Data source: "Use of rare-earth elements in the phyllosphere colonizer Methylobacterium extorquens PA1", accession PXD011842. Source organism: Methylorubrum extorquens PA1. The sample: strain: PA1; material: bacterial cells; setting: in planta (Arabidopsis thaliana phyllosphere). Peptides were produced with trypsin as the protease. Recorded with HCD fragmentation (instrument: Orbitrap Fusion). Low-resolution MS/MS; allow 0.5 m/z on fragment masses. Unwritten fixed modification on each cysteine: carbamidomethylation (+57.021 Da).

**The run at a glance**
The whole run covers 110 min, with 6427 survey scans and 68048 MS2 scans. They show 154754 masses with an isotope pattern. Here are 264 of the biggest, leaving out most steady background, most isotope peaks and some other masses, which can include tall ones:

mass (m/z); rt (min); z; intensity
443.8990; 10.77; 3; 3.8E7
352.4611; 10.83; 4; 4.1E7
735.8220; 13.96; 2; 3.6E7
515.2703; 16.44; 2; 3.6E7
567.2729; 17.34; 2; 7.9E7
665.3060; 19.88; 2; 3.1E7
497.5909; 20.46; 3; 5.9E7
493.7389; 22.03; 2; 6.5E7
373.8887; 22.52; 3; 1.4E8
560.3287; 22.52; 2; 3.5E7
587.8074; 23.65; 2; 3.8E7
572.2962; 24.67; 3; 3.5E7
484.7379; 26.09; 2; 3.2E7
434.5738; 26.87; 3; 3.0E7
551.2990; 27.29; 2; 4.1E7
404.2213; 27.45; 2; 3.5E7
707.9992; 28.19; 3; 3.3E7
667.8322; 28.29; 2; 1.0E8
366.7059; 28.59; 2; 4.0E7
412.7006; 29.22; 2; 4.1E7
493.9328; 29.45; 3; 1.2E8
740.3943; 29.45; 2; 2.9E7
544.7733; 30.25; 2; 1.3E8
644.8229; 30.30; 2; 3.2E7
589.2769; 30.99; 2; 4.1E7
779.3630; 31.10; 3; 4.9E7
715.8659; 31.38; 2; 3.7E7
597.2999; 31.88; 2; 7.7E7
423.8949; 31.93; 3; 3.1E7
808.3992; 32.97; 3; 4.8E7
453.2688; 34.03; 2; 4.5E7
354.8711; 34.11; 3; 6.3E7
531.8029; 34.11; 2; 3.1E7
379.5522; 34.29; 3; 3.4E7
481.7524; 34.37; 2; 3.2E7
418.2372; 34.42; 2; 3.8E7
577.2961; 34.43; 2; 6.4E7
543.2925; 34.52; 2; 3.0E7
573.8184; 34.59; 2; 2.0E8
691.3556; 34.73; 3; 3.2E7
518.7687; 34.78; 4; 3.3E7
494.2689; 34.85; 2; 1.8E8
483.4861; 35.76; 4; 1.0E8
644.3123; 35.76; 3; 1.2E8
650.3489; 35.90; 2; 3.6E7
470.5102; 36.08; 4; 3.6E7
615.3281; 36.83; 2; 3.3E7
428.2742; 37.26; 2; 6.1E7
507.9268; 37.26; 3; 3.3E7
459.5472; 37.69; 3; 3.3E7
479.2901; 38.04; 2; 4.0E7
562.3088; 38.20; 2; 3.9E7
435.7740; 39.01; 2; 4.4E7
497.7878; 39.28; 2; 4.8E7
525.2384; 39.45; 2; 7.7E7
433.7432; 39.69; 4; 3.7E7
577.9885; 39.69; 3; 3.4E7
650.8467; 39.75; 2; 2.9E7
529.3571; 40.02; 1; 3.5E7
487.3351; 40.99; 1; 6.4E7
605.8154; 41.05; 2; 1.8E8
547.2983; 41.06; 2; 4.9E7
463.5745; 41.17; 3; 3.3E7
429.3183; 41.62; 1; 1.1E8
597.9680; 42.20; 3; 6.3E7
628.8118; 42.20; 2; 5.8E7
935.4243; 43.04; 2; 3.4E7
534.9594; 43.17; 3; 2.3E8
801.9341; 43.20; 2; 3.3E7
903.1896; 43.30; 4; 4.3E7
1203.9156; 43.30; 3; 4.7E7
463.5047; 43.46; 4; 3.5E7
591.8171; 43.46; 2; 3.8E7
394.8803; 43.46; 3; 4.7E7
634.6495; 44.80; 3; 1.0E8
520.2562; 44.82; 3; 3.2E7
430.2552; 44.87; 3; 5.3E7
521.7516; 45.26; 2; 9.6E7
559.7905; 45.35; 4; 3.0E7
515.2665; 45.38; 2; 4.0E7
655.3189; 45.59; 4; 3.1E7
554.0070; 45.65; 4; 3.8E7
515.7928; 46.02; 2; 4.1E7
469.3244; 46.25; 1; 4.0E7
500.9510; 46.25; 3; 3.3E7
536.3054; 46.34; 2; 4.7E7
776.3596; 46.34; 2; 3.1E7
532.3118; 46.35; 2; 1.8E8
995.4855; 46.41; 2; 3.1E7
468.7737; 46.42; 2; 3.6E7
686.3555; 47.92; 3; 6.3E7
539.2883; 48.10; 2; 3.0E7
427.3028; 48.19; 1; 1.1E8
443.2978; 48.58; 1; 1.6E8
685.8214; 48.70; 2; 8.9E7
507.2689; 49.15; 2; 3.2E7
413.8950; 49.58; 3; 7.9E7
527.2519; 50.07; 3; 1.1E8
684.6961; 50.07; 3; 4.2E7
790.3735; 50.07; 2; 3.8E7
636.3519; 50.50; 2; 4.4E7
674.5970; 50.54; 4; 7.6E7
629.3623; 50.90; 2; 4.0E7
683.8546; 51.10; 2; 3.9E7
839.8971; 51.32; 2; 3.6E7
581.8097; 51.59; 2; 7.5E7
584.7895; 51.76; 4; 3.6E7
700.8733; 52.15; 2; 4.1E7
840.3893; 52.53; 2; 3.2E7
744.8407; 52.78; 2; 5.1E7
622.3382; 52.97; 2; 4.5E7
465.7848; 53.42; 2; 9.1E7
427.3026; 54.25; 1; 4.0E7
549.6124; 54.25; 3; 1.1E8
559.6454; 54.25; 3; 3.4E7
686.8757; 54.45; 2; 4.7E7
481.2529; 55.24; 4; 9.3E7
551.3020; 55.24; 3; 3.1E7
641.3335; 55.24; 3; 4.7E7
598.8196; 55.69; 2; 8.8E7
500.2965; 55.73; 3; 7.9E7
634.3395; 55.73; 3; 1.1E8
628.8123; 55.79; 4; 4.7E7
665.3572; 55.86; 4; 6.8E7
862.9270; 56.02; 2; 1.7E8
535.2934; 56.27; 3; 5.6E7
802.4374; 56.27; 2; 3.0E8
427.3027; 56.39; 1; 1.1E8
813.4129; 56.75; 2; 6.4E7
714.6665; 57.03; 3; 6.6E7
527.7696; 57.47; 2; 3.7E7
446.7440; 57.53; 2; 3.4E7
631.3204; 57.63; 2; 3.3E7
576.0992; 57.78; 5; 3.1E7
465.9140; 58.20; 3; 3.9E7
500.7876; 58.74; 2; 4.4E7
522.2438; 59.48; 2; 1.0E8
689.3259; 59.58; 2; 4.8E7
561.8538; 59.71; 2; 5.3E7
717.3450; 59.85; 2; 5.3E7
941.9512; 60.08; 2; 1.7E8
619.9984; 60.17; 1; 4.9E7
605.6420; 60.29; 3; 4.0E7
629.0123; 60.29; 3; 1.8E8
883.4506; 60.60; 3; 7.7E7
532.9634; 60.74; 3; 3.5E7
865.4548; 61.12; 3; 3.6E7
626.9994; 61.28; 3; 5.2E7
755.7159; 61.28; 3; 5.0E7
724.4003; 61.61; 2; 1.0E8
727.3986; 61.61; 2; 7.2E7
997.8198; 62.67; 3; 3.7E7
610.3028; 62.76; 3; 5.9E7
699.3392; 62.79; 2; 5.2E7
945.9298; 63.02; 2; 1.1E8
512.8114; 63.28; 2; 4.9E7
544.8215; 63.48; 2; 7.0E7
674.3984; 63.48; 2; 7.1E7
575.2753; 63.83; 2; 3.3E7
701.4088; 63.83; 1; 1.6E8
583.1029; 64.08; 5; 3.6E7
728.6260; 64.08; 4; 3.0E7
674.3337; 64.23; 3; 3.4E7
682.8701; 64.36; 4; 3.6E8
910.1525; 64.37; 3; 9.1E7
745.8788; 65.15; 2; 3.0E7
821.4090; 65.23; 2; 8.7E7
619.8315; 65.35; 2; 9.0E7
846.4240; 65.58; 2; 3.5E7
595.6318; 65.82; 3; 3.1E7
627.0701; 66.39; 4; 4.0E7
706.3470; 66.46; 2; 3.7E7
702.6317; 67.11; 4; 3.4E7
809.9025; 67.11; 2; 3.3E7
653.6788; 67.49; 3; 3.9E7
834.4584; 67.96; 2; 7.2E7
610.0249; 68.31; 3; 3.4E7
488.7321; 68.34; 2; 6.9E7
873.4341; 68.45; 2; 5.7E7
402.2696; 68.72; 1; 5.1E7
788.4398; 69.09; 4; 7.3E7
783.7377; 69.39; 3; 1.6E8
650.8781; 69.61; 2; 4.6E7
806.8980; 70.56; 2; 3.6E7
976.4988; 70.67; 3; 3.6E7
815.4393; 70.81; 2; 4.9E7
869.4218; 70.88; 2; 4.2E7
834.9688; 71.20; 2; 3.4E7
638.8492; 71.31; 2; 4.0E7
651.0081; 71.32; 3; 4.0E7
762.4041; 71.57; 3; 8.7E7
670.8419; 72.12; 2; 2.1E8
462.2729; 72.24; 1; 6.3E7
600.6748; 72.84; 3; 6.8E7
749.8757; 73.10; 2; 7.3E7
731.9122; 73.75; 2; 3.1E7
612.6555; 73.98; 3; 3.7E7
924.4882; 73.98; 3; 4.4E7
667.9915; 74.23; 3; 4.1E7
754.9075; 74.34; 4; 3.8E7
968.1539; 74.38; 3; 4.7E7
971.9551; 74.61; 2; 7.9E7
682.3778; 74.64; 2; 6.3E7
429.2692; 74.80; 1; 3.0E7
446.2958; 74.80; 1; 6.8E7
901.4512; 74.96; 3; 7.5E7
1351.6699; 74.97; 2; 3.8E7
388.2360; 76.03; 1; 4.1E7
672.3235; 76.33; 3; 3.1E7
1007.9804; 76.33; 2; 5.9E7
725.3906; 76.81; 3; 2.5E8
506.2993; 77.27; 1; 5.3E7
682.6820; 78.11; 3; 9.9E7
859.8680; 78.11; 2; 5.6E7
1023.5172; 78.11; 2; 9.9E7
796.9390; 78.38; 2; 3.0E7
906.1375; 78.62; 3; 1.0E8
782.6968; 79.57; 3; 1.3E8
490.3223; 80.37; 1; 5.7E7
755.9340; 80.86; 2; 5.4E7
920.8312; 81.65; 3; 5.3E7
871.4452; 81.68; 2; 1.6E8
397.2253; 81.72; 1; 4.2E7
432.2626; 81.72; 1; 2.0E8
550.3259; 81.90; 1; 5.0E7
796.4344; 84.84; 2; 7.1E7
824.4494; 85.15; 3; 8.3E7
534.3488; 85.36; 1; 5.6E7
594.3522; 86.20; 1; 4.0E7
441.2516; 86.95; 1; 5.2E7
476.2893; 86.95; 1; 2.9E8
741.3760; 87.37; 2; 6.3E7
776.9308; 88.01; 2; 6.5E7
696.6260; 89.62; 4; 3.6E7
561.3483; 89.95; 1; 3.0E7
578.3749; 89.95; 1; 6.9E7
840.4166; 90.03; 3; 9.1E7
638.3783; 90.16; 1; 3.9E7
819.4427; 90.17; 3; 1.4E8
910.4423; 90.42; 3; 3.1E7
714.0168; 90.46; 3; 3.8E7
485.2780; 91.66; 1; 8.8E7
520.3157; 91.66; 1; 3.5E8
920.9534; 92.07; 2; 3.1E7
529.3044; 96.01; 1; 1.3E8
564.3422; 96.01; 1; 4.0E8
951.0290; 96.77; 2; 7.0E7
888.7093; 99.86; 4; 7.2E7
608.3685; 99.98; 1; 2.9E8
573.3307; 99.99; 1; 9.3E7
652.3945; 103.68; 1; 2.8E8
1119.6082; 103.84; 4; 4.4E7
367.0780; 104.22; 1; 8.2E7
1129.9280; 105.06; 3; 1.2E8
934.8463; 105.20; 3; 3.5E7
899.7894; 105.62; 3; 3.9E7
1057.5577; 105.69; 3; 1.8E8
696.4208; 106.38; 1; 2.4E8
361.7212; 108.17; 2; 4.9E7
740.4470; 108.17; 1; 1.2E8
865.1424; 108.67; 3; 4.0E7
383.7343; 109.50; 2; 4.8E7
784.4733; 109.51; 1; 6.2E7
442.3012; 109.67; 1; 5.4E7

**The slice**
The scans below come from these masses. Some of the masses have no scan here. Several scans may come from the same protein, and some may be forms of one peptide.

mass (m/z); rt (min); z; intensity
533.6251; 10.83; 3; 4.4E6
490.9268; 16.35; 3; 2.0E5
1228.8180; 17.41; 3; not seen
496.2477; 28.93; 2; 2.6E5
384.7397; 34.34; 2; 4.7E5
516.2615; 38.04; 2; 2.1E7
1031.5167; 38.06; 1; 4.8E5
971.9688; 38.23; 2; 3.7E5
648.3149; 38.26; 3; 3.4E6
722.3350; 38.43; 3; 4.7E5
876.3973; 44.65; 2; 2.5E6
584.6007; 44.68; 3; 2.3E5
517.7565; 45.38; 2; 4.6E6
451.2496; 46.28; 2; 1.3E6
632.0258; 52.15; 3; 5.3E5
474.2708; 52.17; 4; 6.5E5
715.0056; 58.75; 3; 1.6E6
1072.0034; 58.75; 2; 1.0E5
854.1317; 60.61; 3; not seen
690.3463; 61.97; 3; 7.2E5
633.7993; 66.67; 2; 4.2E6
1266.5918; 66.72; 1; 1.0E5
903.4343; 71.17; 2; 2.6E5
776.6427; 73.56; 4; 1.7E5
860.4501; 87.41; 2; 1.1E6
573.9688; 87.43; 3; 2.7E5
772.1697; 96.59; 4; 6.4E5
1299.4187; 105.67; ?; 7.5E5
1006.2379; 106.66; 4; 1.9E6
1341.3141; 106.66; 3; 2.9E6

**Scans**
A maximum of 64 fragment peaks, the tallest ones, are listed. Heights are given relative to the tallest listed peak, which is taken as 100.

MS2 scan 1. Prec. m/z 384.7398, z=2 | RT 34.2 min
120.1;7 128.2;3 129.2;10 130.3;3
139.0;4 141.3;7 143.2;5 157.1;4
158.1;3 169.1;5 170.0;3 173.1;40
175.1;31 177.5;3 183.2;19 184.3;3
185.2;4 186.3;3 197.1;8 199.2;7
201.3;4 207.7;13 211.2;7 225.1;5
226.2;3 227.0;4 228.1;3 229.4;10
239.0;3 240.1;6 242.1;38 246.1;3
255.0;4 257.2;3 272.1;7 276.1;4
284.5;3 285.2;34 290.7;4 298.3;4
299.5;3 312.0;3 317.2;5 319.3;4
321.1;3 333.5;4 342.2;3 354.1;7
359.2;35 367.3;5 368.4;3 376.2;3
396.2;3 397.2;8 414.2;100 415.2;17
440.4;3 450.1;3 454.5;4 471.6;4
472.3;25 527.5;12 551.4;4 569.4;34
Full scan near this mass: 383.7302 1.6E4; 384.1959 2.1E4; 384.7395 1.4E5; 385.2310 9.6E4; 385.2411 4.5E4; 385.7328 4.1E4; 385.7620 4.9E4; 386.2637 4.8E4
Peak annotations:
| m/z | ion |
|---|---|
| 129.2 | b2 |
| 175.1 | y1 |
| 207.7 | y4++ |
| 242.1 | b3 |
| 246.1 | y2 |
| 317.2 | y3 |
| 414.2 | y4 |
| 415.2 | y4 iso1 |
| 527.5 | y5 |
Likeliest peptide: AGLIPAAR
Confidence: 99%

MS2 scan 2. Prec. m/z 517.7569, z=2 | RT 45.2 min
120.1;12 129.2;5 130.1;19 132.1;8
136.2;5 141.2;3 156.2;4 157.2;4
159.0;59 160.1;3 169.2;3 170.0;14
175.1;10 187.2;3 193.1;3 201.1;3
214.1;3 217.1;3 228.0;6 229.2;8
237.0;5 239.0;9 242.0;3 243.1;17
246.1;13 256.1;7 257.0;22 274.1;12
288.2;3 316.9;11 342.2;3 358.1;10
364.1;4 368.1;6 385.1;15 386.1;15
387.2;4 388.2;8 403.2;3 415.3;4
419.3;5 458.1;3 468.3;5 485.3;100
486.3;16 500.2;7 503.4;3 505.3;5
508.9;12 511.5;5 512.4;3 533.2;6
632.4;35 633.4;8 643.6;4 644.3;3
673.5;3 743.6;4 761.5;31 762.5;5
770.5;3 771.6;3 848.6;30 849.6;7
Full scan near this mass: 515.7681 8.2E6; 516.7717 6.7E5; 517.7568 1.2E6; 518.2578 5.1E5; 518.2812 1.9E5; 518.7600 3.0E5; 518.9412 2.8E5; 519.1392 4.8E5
Peak annotations:
| m/z | ion |
|---|---|
| 120.1 | immonium F |
| 157.2 | y1-H2O |
| 175.1 | y1 |
| 229.2 | y2-NH3 |
| 243.1 | y5++ |
| 246.1 | y2 or a2 |
| 256.1 | b2-H2O |
| 274.1 | b2 |
| 316.9 | y6++ |
| 385.1 | b3-H2O |
| 386.1 | b3-NH3 |
| 387.2 | b3-NH3 iso1 |
| 388.2 | y4 |
| 403.2 | b3 |
| 468.3 | y5-NH3 |
| 485.3 | y5 |
| 486.3 | y5 iso1 |
| 508.9 | parent-H2O++ |
| 632.4 | y6 |
| 633.4 | y6 iso1 |
| 761.5 | y7 |
| 762.5 | y7 iso1 |
| 848.6 | y8 |
| 849.6 | y8 iso1 |
Likeliest peptide: WSEFPAAAR
Confidence: 99%

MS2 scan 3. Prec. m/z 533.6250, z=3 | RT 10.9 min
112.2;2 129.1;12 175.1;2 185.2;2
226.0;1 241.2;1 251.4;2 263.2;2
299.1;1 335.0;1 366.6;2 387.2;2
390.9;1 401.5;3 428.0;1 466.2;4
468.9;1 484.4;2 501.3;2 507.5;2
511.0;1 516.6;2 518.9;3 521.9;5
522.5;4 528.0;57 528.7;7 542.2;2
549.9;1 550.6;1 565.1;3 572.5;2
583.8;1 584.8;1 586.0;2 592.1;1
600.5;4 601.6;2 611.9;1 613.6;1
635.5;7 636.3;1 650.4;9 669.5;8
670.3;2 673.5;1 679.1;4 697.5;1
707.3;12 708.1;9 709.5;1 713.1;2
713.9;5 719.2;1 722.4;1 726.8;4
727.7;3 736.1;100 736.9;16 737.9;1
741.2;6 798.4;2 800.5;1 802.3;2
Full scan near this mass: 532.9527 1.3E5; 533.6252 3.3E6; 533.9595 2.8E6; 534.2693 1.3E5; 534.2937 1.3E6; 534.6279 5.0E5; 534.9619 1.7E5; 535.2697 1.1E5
Peak annotations:
| m/z | ion |
|---|---|
| 175.1 | y1 |
| 387.2 | y3-NH3 |
| 401.5 | b8++ |
| 501.3 | y4 |
| 635.5 | y11++ |
| 669.5 | y6 |
| 679.1 | y12++ |
| 707.3 | y13++ |
| 726.8 | y14-H2O++ |
| 736.1 | y14++ |
| 798.4 | y7 |
Likeliest peptide: KGGSTLTREPAPTQR
Confidence: 99%

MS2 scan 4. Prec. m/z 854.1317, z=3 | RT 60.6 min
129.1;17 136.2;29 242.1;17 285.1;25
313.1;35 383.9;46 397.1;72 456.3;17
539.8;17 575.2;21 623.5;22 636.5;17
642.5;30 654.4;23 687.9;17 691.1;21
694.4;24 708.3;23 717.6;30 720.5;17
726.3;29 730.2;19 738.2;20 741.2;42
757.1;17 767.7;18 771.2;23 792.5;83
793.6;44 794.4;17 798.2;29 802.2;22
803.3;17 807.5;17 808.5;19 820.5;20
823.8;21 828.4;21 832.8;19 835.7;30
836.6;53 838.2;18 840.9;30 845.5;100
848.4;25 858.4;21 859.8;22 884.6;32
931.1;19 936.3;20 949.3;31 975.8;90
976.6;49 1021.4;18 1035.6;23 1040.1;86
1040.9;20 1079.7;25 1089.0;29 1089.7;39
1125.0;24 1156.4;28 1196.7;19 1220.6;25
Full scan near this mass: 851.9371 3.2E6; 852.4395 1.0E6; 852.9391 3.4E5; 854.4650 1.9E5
Peak annotations:
| m/z | ion |
|---|---|
| 136.2 | immonium Y |
| 242.1 | b3 |
| 313.1 | b4 |
| 539.8 | b12++ |
| 708.3 | b8 or b22+++ |
| 726.3 | b15-H2O++ or y20+++ |
| 771.2 | b16++ |
| 792.5 | y7 |
| 793.6 | y7 iso1 |
| 840.9 | y15++ |
| 848.4 | parent-H2O+++ |
| 975.8 | y18++ |
| 1089.0 | y20++ |
| 1125.0 | y21++ |
| 1220.6 | y11 |
Likeliest peptide: AVAAAVKPGDVVYVEAIDPAKGTYR
Confidence: 90%

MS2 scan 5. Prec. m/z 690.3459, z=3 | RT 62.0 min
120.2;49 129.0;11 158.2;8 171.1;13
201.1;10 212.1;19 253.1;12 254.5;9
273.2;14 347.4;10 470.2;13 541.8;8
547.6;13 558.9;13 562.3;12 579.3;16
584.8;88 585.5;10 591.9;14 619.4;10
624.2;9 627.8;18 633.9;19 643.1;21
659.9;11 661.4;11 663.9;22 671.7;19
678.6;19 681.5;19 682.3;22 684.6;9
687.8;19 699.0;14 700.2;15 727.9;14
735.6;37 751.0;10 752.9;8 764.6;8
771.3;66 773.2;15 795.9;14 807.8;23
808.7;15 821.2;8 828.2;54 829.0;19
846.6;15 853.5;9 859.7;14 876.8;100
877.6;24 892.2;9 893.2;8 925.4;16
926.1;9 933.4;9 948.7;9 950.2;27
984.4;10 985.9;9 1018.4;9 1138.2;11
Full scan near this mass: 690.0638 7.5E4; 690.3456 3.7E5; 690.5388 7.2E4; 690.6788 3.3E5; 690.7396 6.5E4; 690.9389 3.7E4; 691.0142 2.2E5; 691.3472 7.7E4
Peak annotations:
| m/z | ion |
|---|---|
| 120.2 | immonium F |
| 171.1 | b2 |
| 584.8 | y15+++ |
| 633.9 | y16+++ or y10-H2O++ |
| 643.1 | y10++ |
| 684.6 | parent-H2O+++ |
| 700.2 | y11++ |
| 735.6 | y12++ |
| 771.3 | y13++ |
| 828.2 | y14++ |
| 876.8 | y15++ |
| 950.2 | y16++ |
| 985.9 | y17++ |
Likeliest peptide: VAFPNAANANYFTEEVRR
Confidence: 99%

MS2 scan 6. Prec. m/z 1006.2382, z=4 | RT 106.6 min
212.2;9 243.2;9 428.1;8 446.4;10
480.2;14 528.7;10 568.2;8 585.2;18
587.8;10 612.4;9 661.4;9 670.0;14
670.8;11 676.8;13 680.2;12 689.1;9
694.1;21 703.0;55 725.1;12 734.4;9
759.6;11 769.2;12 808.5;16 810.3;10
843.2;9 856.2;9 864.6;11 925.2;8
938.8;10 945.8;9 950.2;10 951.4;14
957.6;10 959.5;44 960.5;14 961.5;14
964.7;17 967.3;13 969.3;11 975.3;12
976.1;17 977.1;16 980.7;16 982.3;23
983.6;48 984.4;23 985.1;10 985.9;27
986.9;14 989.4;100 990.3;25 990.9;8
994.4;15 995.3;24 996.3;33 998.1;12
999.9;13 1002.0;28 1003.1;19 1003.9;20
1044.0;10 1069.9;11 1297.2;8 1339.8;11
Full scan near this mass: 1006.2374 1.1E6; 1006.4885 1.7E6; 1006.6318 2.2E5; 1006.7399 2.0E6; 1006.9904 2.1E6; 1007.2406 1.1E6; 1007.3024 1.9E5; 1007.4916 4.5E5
Peak annotations:
| m/z | ion |
|---|---|
| 243.2 | b4++ |
| 480.2 | y8++ |
| 670.0 | b11++ |
| 703.0 | y12++ |
| 734.4 | y6 |
| 759.6 | y13++ |
| 864.6 | y15++ |
| 959.5 | y8 |
| 960.5 | y8 iso1 |
| 969.3 | b17++ |
| 1002.0 | parent-H2O++++ |
Likeliest peptide: DTMHQQQWLAVIEELGGTEGALPIPNSFPQSEENQK
Confidence: 90%

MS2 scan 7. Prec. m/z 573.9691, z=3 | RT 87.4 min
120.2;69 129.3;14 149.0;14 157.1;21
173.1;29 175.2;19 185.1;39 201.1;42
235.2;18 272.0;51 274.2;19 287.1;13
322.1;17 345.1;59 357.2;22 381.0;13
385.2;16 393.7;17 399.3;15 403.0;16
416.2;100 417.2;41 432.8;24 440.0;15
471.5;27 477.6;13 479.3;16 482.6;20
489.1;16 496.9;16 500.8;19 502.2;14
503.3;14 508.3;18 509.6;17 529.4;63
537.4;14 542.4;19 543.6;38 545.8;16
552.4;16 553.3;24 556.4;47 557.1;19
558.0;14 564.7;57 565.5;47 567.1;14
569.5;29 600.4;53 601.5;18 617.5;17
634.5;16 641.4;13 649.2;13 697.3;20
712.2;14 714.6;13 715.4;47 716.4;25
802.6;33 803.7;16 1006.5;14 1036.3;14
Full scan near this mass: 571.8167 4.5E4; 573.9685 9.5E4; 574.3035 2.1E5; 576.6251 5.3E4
Peak annotations:
| m/z | ion |
|---|---|
| 120.2 | immonium F |
| 157.1 | y1-H2O |
| 173.1 | a2 or y3++ |
| 175.2 | y1 |
| 201.1 | b2 |
| 272.0 | b3 |
| 274.2 | y2 |
| 345.1 | y3 |
| 385.2 | b4 |
| 399.3 | y4-NH3 |
| 416.2 | y4 |
| 529.4 | y5 |
| 600.4 | y6 |
| 601.5 | y6 iso1 |
| 715.4 | y7 |
| 716.4 | y7 iso1 |
| 802.6 | y8 |
| 803.7 | y8 iso1 |
| 1006.5 | y10 |
Likeliest peptide: AEAILDTGFSDALAAVR
Confidence: 99%

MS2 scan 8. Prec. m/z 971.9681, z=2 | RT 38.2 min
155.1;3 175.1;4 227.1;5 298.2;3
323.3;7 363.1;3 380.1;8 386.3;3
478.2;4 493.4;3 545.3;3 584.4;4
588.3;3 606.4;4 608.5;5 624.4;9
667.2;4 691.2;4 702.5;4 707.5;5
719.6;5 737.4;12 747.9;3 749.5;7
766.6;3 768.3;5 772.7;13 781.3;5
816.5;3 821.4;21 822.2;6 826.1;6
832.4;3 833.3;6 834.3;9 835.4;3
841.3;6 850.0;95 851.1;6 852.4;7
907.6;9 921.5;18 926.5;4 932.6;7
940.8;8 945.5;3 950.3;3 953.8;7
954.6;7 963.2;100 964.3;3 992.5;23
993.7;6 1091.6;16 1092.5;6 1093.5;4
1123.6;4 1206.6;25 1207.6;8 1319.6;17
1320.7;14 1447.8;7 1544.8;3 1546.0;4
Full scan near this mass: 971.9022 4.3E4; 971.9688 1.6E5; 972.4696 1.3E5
Peak annotations:
| m/z | ion |
|---|---|
| 175.1 | y1 |
| 227.1 | b2-H2O |
| 478.2 | b5-H2O |
| 606.4 | b6-H2O |
| 624.4 | b6 |
| 737.4 | b7 |
| 772.7 | y14++ |
| 821.4 | y15++ |
| 832.4 | y7-H2O |
| 834.3 | b8-H2O |
| 850.0 | y16++ |
| 852.4 | b8 |
| 907.6 | y17++ |
| 921.5 | y8 |
| 963.2 | parent-H2O++ |
| 992.5 | y9 |
| 993.7 | y9 iso1 |
| 1091.6 | y10 |
| 1092.5 | y10 iso1 |
| 1206.6 | y11 |
| 1207.6 | y11 iso1 |
| 1319.6 | y12 |
| 1320.7 | y12 iso1 |
| 1447.8 | y13 |
| 1544.8 | y14 |
Likeliest peptide: EDGPPKLDVAATCQSAQR
Confidence: 99%

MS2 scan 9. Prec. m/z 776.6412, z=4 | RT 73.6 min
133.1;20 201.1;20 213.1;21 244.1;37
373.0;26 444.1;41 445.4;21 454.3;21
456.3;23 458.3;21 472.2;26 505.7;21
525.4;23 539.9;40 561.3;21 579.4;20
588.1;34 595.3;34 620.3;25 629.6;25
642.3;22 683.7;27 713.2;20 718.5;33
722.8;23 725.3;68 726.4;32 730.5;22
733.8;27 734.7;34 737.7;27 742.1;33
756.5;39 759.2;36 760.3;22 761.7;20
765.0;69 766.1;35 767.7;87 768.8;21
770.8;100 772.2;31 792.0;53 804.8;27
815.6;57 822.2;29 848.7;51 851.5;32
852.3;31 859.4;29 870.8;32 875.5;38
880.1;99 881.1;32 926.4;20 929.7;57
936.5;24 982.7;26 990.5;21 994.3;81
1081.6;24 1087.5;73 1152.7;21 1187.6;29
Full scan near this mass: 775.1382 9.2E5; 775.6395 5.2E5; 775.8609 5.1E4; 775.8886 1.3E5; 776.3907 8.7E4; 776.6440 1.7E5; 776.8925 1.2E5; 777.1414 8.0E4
Peak annotations:
| m/z | ion |
|---|---|
| 213.1 | b2-H2O |
| 373.0 | b3-H2O |
| 444.1 | b4-H2O |
| 561.3 | b5 |
| 620.3 | y18+++ |
| 642.3 | b6-H2O |
| 725.3 | y20+++ |
| 734.7 | y14++ |
| 772.2 | parent-H2O++++ |
| 792.0 | y22+++ |
| 815.6 | y23+++ |
| 848.7 | y24+++ |
| 851.5 | y16++ |
| 875.5 | b16++ |
| 880.1 | y17++ |
| 929.7 | y18++ |
| 994.3 | y19++ |
| 1087.5 | y20++ |
| 1187.6 | y22++ |
Likeliest peptide: ETCAVVAEAWEVGPHLNLGPGEIQTGGRR
Confidence: 90%

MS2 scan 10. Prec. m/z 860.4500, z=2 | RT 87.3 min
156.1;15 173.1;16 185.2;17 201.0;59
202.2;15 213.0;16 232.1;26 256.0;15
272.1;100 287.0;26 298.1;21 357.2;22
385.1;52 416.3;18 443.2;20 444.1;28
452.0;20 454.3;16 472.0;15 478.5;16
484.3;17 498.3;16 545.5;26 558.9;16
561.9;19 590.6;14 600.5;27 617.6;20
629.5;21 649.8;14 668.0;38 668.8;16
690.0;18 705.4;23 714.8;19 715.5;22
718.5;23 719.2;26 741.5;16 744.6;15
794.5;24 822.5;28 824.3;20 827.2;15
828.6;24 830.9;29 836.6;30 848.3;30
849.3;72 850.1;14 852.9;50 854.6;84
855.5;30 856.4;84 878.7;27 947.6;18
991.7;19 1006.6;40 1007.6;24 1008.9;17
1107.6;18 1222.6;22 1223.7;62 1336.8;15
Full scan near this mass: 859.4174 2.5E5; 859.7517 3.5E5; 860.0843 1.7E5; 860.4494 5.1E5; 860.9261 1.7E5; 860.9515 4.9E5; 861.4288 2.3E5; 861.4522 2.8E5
The same neutral mass as scan 7, in a different charge state and at about the same time. Recurring here: scan 7's b2, b3, b4, y4, y6, y7 and y10.
Peak annotations:
| m/z | ion |
|---|---|
| 173.1 | a2 |
| 201.0 | b2 |
| 272.1 | b3 |
| 357.2 | a4 |
| 385.1 | b4 |
| 416.3 | y4 |
| 498.3 | b5 |
| 600.5 | y6 |
| 715.5 | y7 |
| 1006.6 | y10 |
| 1007.6 | y10 iso1 |
| 1107.6 | y11 |
| 1222.6 | y12 |
Likeliest peptide: AEAILDTGFSDALAAVR
Confidence: 99%

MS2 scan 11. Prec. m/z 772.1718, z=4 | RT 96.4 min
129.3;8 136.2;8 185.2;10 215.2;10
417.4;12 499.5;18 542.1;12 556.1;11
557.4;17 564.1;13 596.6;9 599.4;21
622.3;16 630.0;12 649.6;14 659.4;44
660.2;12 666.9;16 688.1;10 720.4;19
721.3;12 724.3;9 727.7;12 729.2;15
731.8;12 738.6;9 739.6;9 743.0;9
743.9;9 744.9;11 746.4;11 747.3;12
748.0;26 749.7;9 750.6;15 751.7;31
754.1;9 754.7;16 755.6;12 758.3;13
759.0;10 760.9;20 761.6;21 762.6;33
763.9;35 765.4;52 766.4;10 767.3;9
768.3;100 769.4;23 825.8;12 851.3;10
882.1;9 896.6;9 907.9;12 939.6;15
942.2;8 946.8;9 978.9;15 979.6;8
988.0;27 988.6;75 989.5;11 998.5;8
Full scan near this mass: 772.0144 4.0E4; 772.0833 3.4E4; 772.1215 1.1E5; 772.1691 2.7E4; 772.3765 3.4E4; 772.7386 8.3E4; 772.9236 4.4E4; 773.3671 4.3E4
Peak annotations: no assignments
Likeliest peptide: unassigned

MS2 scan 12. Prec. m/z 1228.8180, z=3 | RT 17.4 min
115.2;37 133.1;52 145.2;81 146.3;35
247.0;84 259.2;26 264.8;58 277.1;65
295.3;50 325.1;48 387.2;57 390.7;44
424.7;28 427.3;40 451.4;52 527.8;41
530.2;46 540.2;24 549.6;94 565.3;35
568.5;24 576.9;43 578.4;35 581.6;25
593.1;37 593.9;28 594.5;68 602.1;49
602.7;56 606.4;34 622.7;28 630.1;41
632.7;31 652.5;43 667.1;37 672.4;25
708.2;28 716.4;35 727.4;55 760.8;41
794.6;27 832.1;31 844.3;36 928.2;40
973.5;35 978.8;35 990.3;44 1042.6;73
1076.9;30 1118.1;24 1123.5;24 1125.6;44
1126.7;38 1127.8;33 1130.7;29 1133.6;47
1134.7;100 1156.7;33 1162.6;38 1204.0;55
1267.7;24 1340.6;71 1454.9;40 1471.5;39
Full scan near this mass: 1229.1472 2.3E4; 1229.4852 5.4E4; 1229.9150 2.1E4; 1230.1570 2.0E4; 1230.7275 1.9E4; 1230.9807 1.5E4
Peak annotations: no assignments
Likeliest peptide: no peptide assigned

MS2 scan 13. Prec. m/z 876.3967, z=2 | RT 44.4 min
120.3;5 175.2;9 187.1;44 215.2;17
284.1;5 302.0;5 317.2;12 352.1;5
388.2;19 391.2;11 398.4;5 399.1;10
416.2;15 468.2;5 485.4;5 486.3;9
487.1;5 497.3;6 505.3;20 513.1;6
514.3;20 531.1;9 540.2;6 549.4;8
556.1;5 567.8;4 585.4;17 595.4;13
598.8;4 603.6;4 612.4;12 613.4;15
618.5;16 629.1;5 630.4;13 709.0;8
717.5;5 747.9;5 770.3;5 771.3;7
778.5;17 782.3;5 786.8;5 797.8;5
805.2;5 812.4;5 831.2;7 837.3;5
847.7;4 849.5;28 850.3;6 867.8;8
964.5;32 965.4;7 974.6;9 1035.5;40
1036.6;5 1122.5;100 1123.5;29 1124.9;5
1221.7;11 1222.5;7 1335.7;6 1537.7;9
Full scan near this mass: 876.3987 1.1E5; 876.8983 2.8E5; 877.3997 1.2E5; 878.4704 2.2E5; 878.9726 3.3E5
Peak annotations:
| m/z | ion |
|---|---|
| 175.2 | y1 |
| 187.1 | a2 |
| 215.2 | b2 |
| 284.1 | b3-H2O |
| 391.2 | y3 |
| 399.1 | b4-H2O |
| 505.3 | y4 |
| 513.1 | b5-H2O |
| 514.3 | b5-NH3 |
| 531.1 | b5 |
| 612.4 | b6-H2O |
| 613.4 | b6-NH3 |
| 618.5 | y5 |
| 630.4 | b6 |
| 717.5 | b7 |
| 770.3 | b8-H2O |
| 771.3 | b8-NH3 |
| 778.5 | y6 |
| 849.5 | y7 |
| 850.3 | y7 iso1 |
| 867.8 | parent-H2O++ |
| 964.5 | y8 |
| 965.4 | y8 iso1 |
| 974.6 | b10 |
| 1035.5 | y9 |
| 1036.6 | y9 iso1 |
| 1122.5 | y10 |
| 1123.5 | y10 iso1 |
| 1221.7 | y11 |
| 1222.5 | y11 iso1 |
| 1335.7 | y12 |
| 1537.7 | y14 |
Likeliest peptide: TLSDNVSADACLNSER
Confidence: 99%

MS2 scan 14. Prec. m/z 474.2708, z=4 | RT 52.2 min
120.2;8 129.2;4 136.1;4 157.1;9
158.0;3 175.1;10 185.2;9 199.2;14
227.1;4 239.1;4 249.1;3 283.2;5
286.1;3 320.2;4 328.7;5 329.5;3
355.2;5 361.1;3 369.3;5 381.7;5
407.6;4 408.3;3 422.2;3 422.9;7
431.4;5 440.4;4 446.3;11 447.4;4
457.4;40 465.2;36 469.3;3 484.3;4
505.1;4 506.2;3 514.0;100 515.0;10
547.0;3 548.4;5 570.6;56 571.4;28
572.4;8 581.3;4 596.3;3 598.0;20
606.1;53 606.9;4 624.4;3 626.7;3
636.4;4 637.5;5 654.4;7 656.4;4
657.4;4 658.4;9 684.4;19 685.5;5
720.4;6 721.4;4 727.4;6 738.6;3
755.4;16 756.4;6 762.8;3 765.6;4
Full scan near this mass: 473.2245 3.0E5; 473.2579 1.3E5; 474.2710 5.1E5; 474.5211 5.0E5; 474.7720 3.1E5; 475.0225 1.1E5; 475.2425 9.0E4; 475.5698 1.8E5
Peak annotations:
| m/z | ion |
|---|---|
| 157.1 | y1-H2O |
| 175.1 | y1 |
| 446.3 | y4 |
| 447.4 | y4 iso1 |
| 457.4 | y8++ |
| 514.0 | y9++ |
| 570.6 | y10++ |
| 606.1 | y11++ |
| 658.4 | y6 |
| 684.4 | b6 |
| 685.5 | b6 iso1 |
| 755.4 | b7 |
| 756.4 | b7 iso1 |
Likeliest peptide: NRQDGLAILVRPDSAIR
Confidence: 99%

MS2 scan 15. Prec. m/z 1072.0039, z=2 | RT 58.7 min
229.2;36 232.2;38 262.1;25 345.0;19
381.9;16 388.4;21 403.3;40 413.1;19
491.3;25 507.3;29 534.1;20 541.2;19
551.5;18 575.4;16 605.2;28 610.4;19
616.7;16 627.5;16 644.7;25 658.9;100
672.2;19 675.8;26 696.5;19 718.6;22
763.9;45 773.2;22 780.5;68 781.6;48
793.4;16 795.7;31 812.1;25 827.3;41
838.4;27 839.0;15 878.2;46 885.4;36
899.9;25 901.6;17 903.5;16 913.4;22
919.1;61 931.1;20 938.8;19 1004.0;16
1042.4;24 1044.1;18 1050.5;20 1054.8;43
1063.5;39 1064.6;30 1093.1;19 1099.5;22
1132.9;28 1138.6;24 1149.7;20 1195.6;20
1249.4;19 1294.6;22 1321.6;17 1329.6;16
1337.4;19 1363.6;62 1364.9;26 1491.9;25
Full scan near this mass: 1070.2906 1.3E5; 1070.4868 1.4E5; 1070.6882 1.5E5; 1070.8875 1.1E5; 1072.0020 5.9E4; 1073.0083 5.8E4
Peak annotations:
| m/z | ion |
|---|---|
| 232.2 | y2 |
| 262.1 | b2 |
| 780.5 | y8 |
| 1337.4 | y13 |
| 1363.6 | b11 |
| 1491.9 | b13 |
Likeliest peptide: FNYSFFATNRDGAPPPEGR
Confidence: 90%

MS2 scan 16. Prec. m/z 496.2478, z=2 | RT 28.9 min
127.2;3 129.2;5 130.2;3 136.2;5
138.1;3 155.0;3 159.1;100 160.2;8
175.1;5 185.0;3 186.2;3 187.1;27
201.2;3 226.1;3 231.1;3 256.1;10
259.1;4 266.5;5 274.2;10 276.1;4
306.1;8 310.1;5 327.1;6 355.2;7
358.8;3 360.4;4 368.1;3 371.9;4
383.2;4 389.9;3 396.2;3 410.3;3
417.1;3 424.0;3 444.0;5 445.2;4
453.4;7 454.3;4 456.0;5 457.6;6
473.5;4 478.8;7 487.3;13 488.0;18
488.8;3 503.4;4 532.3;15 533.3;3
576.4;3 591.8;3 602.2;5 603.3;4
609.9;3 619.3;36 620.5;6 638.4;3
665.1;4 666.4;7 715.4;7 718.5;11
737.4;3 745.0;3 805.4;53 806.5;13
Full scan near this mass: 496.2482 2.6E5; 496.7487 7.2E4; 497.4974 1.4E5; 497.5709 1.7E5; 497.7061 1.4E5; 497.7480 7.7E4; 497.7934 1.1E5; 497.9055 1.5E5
Peak annotations:
| m/z | ion |
|---|---|
| 159.1 | a2 |
| 175.1 | y1 |
| 187.1 | b2 |
| 256.1 | b3-H2O |
| 274.2 | b3 |
| 306.1 | y2 |
| 355.2 | b4-H2O |
| 487.3 | parent-H2O++ |
| 532.3 | y4 |
| 533.3 | y4 iso1 |
| 619.3 | y5 |
| 620.5 | y5 iso1 |
| 718.5 | y6 |
| 805.4 | y7 |
| 806.5 | y7 iso1 |
Likeliest peptide: SVSVSPEMR
Confidence: 99%

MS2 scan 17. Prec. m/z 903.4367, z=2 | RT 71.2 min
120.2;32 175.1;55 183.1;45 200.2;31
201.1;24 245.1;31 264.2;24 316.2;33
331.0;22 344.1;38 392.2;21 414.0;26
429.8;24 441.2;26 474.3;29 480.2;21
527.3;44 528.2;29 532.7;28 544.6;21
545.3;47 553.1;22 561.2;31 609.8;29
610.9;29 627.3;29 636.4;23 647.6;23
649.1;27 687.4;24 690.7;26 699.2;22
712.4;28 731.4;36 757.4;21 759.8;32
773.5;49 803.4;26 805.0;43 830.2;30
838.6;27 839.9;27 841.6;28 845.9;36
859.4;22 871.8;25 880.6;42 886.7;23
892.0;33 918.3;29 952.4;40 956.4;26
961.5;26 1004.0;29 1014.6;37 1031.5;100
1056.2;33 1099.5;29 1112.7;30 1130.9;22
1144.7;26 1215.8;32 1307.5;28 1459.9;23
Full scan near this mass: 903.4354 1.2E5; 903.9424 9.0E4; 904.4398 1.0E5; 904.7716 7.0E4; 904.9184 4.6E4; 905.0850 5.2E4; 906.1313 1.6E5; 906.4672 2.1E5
Peak annotations:
| m/z | ion |
|---|---|
| 120.2 | immonium F |
| 175.1 | y1 |
| 183.1 | b2-NH3 |
| 200.2 | b2 |
| 561.2 | y5 |
| 731.4 | y7 |
| 757.4 | b7-H2O |
| 1031.5 | y10 |
| 1144.7 | y11 |
| 1215.8 | y12 |
| 1459.9 | y14 |
Likeliest peptide: AQFDEALANDVAGEVTR
Confidence: 99%

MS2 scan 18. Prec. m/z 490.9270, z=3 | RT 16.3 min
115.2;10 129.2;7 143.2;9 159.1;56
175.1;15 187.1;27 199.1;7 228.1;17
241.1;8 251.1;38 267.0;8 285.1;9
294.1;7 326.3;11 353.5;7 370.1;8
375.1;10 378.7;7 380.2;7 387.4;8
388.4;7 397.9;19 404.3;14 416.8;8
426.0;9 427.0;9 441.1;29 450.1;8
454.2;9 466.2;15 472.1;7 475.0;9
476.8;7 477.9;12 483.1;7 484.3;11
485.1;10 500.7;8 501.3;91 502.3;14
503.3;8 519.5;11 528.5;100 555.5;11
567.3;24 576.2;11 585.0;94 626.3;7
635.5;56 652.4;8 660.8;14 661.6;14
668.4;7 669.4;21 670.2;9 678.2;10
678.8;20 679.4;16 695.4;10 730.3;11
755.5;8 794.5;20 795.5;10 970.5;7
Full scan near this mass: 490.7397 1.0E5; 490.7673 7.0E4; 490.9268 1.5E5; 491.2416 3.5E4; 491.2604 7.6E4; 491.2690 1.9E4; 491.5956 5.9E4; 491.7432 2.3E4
Relative to scan 3, this peptide measures about 128.09 Da lighter. Recurring here: scan 3's y1, y4, y6, y11++ and y12++.
Peak annotations:
| m/z | ion |
|---|---|
| 115.2 | b2 |
| 175.1 | y1 |
| 251.1 | y4++ |
| 285.1 | b4-H2O or y2-H2O |
| 404.3 | y3 |
| 450.1 | b9++ |
| 472.1 | y13+++ |
| 476.8 | b10-H2O++ |
| 477.9 | y8++ |
| 484.3 | y4-NH3 |
| 501.3 | y4 |
| 502.3 | y4 iso1 |
| 519.5 | y9-H2O++ |
| 528.5 | y9++ |
| 585.0 | y10++ or b12++ |
| 635.5 | y11++ |
| 652.4 | y6-NH3 |
| 669.4 | y6 |
| 678.8 | y12++ |
| 970.5 | b10 |
Likeliest peptide: GGSTLTREPAPTQR
Confidence: 99%

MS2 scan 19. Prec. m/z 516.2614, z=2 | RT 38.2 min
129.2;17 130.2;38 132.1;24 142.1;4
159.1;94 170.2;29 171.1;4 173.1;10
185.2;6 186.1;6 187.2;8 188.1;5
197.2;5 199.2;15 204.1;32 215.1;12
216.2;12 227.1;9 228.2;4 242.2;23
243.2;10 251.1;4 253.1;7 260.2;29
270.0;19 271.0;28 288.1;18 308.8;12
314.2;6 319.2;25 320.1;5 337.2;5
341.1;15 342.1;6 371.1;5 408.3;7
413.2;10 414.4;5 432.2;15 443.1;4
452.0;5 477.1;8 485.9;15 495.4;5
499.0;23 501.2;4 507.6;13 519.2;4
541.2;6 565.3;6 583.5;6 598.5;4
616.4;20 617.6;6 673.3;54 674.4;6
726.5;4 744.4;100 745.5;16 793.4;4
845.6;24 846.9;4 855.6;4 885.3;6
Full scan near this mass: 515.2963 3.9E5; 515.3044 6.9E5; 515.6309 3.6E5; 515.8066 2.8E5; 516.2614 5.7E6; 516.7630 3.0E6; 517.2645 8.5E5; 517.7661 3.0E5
Peak annotations:
| m/z | ion |
|---|---|
| 129.2 | y1-H2O |
| 130.2 | y1-NH3 |
| 186.1 | y2-H2O |
| 187.2 | y2-NH3 |
| 204.1 | y2 |
| 260.2 | a2 |
| 270.0 | b2-H2O |
| 288.1 | b2 |
| 308.8 | y6++ |
| 319.2 | y3 |
| 337.2 | y7++ |
| 341.1 | b3-H2O |
| 432.2 | y4 |
| 501.2 | y5-H2O |
| 519.2 | y5 |
| 616.4 | y6 |
| 617.6 | y6 iso1 |
| 673.3 | y7 |
| 674.4 | y7 iso1 |
| 726.5 | y8-H2O |
| 744.4 | y8 |
| 745.5 | y8 iso1 |
| 845.6 | y9 |
| 885.3 | b9 |
Likeliest peptide: WTAGPSIDGK
Confidence: 99%

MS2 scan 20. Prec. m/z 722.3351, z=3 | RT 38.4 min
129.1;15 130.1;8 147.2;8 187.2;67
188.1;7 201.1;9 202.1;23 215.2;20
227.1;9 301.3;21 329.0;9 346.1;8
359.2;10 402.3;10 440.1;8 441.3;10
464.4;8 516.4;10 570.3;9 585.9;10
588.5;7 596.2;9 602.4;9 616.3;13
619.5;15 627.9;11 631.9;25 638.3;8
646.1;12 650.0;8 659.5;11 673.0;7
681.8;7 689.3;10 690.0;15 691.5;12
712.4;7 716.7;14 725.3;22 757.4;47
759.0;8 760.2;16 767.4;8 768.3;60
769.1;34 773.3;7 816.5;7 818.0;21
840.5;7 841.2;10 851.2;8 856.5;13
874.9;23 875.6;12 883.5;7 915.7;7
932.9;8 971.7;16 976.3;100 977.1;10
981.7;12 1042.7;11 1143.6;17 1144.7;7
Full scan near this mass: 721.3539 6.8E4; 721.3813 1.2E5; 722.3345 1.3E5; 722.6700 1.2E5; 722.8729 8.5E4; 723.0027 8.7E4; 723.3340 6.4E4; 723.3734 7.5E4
Peak annotations:
| m/z | ion |
|---|---|
| 187.2 | a2 |
| 215.2 | b2 |
| 359.2 | y6++ or b7++ |
| 516.4 | y9++ |
| 570.3 | y5-H2O |
| 588.5 | y5 |
| 596.2 | y10++ |
| 631.9 | y11++ |
| 689.3 | y12++ or a7 |
| 768.3 | y14++ |
| 818.0 | y15++ |
| 874.9 | y16++ |
| 932.9 | y17++ |
| 976.3 | y18++ |
Likeliest peptide: TLSDNVSADACLNSERGAER
Confidence: 99%

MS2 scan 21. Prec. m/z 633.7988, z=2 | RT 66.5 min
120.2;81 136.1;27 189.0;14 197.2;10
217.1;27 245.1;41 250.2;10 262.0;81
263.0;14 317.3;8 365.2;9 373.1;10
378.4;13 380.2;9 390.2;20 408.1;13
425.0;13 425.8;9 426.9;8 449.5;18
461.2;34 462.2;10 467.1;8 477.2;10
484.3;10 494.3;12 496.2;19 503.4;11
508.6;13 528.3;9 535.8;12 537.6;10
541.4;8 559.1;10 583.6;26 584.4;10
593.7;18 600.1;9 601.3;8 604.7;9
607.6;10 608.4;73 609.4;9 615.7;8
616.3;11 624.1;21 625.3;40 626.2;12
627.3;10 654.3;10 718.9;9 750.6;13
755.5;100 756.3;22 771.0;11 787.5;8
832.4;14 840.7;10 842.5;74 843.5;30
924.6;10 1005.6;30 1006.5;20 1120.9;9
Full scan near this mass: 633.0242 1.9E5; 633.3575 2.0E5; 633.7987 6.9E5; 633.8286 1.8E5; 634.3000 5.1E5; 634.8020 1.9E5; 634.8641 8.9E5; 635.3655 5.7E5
Peak annotations:
| m/z | ion |
|---|---|
| 136.1 | immonium Y |
| 245.1 | b2-NH3 |
| 262.0 | b2 |
| 378.4 | y6++ |
| 390.2 | y3 |
| 408.1 | b3-NH3 |
| 461.2 | y4 |
| 462.2 | y4 iso1 |
| 484.3 | a4 |
| 494.3 | b4-H2O |
| 503.4 | y8++ |
| 608.4 | y5 |
| 609.4 | y5 iso1 |
| 755.5 | y6 |
| 756.3 | y6 iso1 |
| 842.5 | y7 |
| 843.5 | y7 iso1 |
| 1005.6 | y8 |
| 1006.5 | y8 iso1 |
Likeliest peptide: FNYSFFATNR
Confidence: 99%

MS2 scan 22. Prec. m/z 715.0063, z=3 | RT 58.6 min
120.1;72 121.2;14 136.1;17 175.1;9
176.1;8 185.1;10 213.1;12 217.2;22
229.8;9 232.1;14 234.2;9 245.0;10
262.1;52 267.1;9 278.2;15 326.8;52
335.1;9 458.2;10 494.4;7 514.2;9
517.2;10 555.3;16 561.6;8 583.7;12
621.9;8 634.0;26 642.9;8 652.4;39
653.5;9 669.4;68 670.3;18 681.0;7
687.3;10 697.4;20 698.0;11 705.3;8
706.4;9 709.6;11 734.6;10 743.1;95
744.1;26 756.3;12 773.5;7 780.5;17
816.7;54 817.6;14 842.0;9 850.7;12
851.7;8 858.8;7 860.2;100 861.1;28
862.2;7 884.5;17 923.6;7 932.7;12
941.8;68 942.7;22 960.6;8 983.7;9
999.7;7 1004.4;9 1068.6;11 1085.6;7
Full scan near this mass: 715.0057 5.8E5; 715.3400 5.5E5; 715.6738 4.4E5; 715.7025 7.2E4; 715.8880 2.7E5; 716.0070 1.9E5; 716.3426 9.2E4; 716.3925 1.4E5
The same neutral mass as scan 15, at another charge and at about the same time. The peaks in common include scan 15's b2, y2 and y8.
Peak annotations:
| m/z | ion |
|---|---|
| 120.1 | immonium F |
| 136.1 | immonium Y |
| 175.1 | y1 |
| 229.8 | y4++ |
| 232.1 | y2 |
| 234.2 | a2 |
| 262.1 | b2 |
| 278.2 | y5++ |
| 326.8 | y6++ |
| 458.2 | y4 |
| 555.3 | y5 |
| 634.0 | y12++ |
| 652.4 | y6 |
| 653.5 | y6 iso1 |
| 669.4 | y13++ |
| 706.4 | y7-NH3 |
| 743.1 | y14++ |
| 780.5 | y8 |
| 816.7 | y15++ |
| 860.2 | y16++ |
| 941.8 | y17++ |
Likeliest peptide: FNYSFFATNRDGAPPPEGR
Confidence: 99%

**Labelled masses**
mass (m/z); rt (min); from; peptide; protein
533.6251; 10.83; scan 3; KGGSTLTREPAPTQR; Lysozyme inhibitor LprI N-terminal domain-containing protein (A0AAX3W9J9)
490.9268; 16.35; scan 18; GGSTLTREPAPTQR; Lysozyme inhibitor LprI N-terminal domain-containing protein (A0AAX3W9J9)
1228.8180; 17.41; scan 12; no label; -
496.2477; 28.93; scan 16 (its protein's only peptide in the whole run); SVSVSPEMR; Uncharacterized protein (A0A2N9AH06) (rests on one peptide)
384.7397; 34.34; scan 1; AGLIPAAR; Putative aliphatic sulfonates-binding protein (A0AAX3WI45)
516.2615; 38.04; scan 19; WTAGPSIDGK; Catalase (A0A1S1P294)
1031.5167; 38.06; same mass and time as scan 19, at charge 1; WTAGPSIDGK; Catalase (A0A1S1P294)
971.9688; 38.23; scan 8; EDGPPKLDVAATCQSAQR; Lysozyme inhibitor LprI N-terminal domain-containing protein (A0AAX3W9J9)
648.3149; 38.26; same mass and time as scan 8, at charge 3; EDGPPKLDVAATCQSAQR; Lysozyme inhibitor LprI N-terminal domain-containing protein (A0AAX3W9J9)
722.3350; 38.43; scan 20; TLSDNVSADACLNSERGAER; Lysozyme inhibitor LprI N-terminal domain-containing protein (A0AAX3W9J9)
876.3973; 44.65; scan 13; TLSDNVSADACLNSER; Lysozyme inhibitor LprI N-terminal domain-containing protein (A0AAX3W9J9)
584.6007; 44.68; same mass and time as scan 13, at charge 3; TLSDNVSADACLNSER; Lysozyme inhibitor LprI N-terminal domain-containing protein (A0AAX3W9J9)
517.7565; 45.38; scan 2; WSEFPAAAR; Lysozyme inhibitor LprI N-terminal domain-containing protein (A0AAX3W9J9)
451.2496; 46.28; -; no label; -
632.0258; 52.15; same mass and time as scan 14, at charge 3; NRQDGLAILVRPDSAIR; Putative aliphatic sulfonates-binding protein (A0AAX3WI45)
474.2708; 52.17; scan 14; NRQDGLAILVRPDSAIR; Putative aliphatic sulfonates-binding protein (A0AAX3WI45)
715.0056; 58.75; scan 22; FNYSFFATNRDGAPPPEGR; Catalase (A0A1S1P294)
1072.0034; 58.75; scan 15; FNYSFFATNRDGAPPPEGR; Catalase (A0A1S1P294)
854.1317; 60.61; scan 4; AVAAAVKPGDVVYVEAIDPAKGTYR; Penicillin-binding protein 1A (A0A2N9AMA2)
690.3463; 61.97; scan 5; VAFPNAANANYFTEEVRR; Penicillin-binding protein 1A (A0A2N9AMA2)
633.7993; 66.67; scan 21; FNYSFFATNR; Catalase (A0A1S1P294)
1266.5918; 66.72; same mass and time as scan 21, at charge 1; FNYSFFATNR; Catalase (A0A1S1P294)
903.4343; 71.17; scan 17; AQFDEALANDVAGEVTR; DUF1254 domain-containing protein (A0A2N9AX06)
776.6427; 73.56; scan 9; ETCAVVAEAWEVGPHLNLGPGEIQTGGRR; rnc
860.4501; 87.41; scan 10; AEAILDTGFSDALAAVR; Putative aliphatic sulfonates-binding protein (A0AAX3WI45)
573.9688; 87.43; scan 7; AEAILDTGFSDALAAVR; Putative aliphatic sulfonates-binding protein (A0AAX3WI45)
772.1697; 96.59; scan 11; no label; -
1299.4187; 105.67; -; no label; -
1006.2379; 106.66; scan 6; DTMHQQQWLAVIEELGGTEGALPIPNSFPQSEENQK; Catalase (A0A1S1P294)
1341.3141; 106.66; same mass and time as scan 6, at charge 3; DTMHQQQWLAVIEELGGTEGALPIPNSFPQSEENQK; Catalase (A0A1S1P294)

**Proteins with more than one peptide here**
- Scans 1, 7, 10 and 14: 3 peptides of Putative aliphatic sulfonates-binding protein (KEC54_06670, A0AAX3WI45, Methylorubrum extorquens). These scans cover residues 98-114, 286-293 and 297-313 of its 313 residues.
- Scans 2, 3, 8, 13, 18 and 20: 6 peptides of Lysozyme inhibitor LprI N-terminal domain-containing protein (KEC54_15980, A0AAX3W9J9, Methylorubrum extorquens). These scans cover residues 24-41, 45-64, 70-78 and 131-145 of its 155 residues.
- Scans 4 and 5: 2 peptides of Penicillin-binding protein 1A (TK0001_1885, A0A2N9AMA2, Methylorubrum extorquens). These scans cover residues 262-279 and 403-427 of its 748 residues.
- Scans 6, 15, 19, 21 and 22: 4 peptides of Catalase (BK022_07855, A0A1S1P294, Methylorubrum extorquens). These scans cover residues 189-253 of its 285 residues.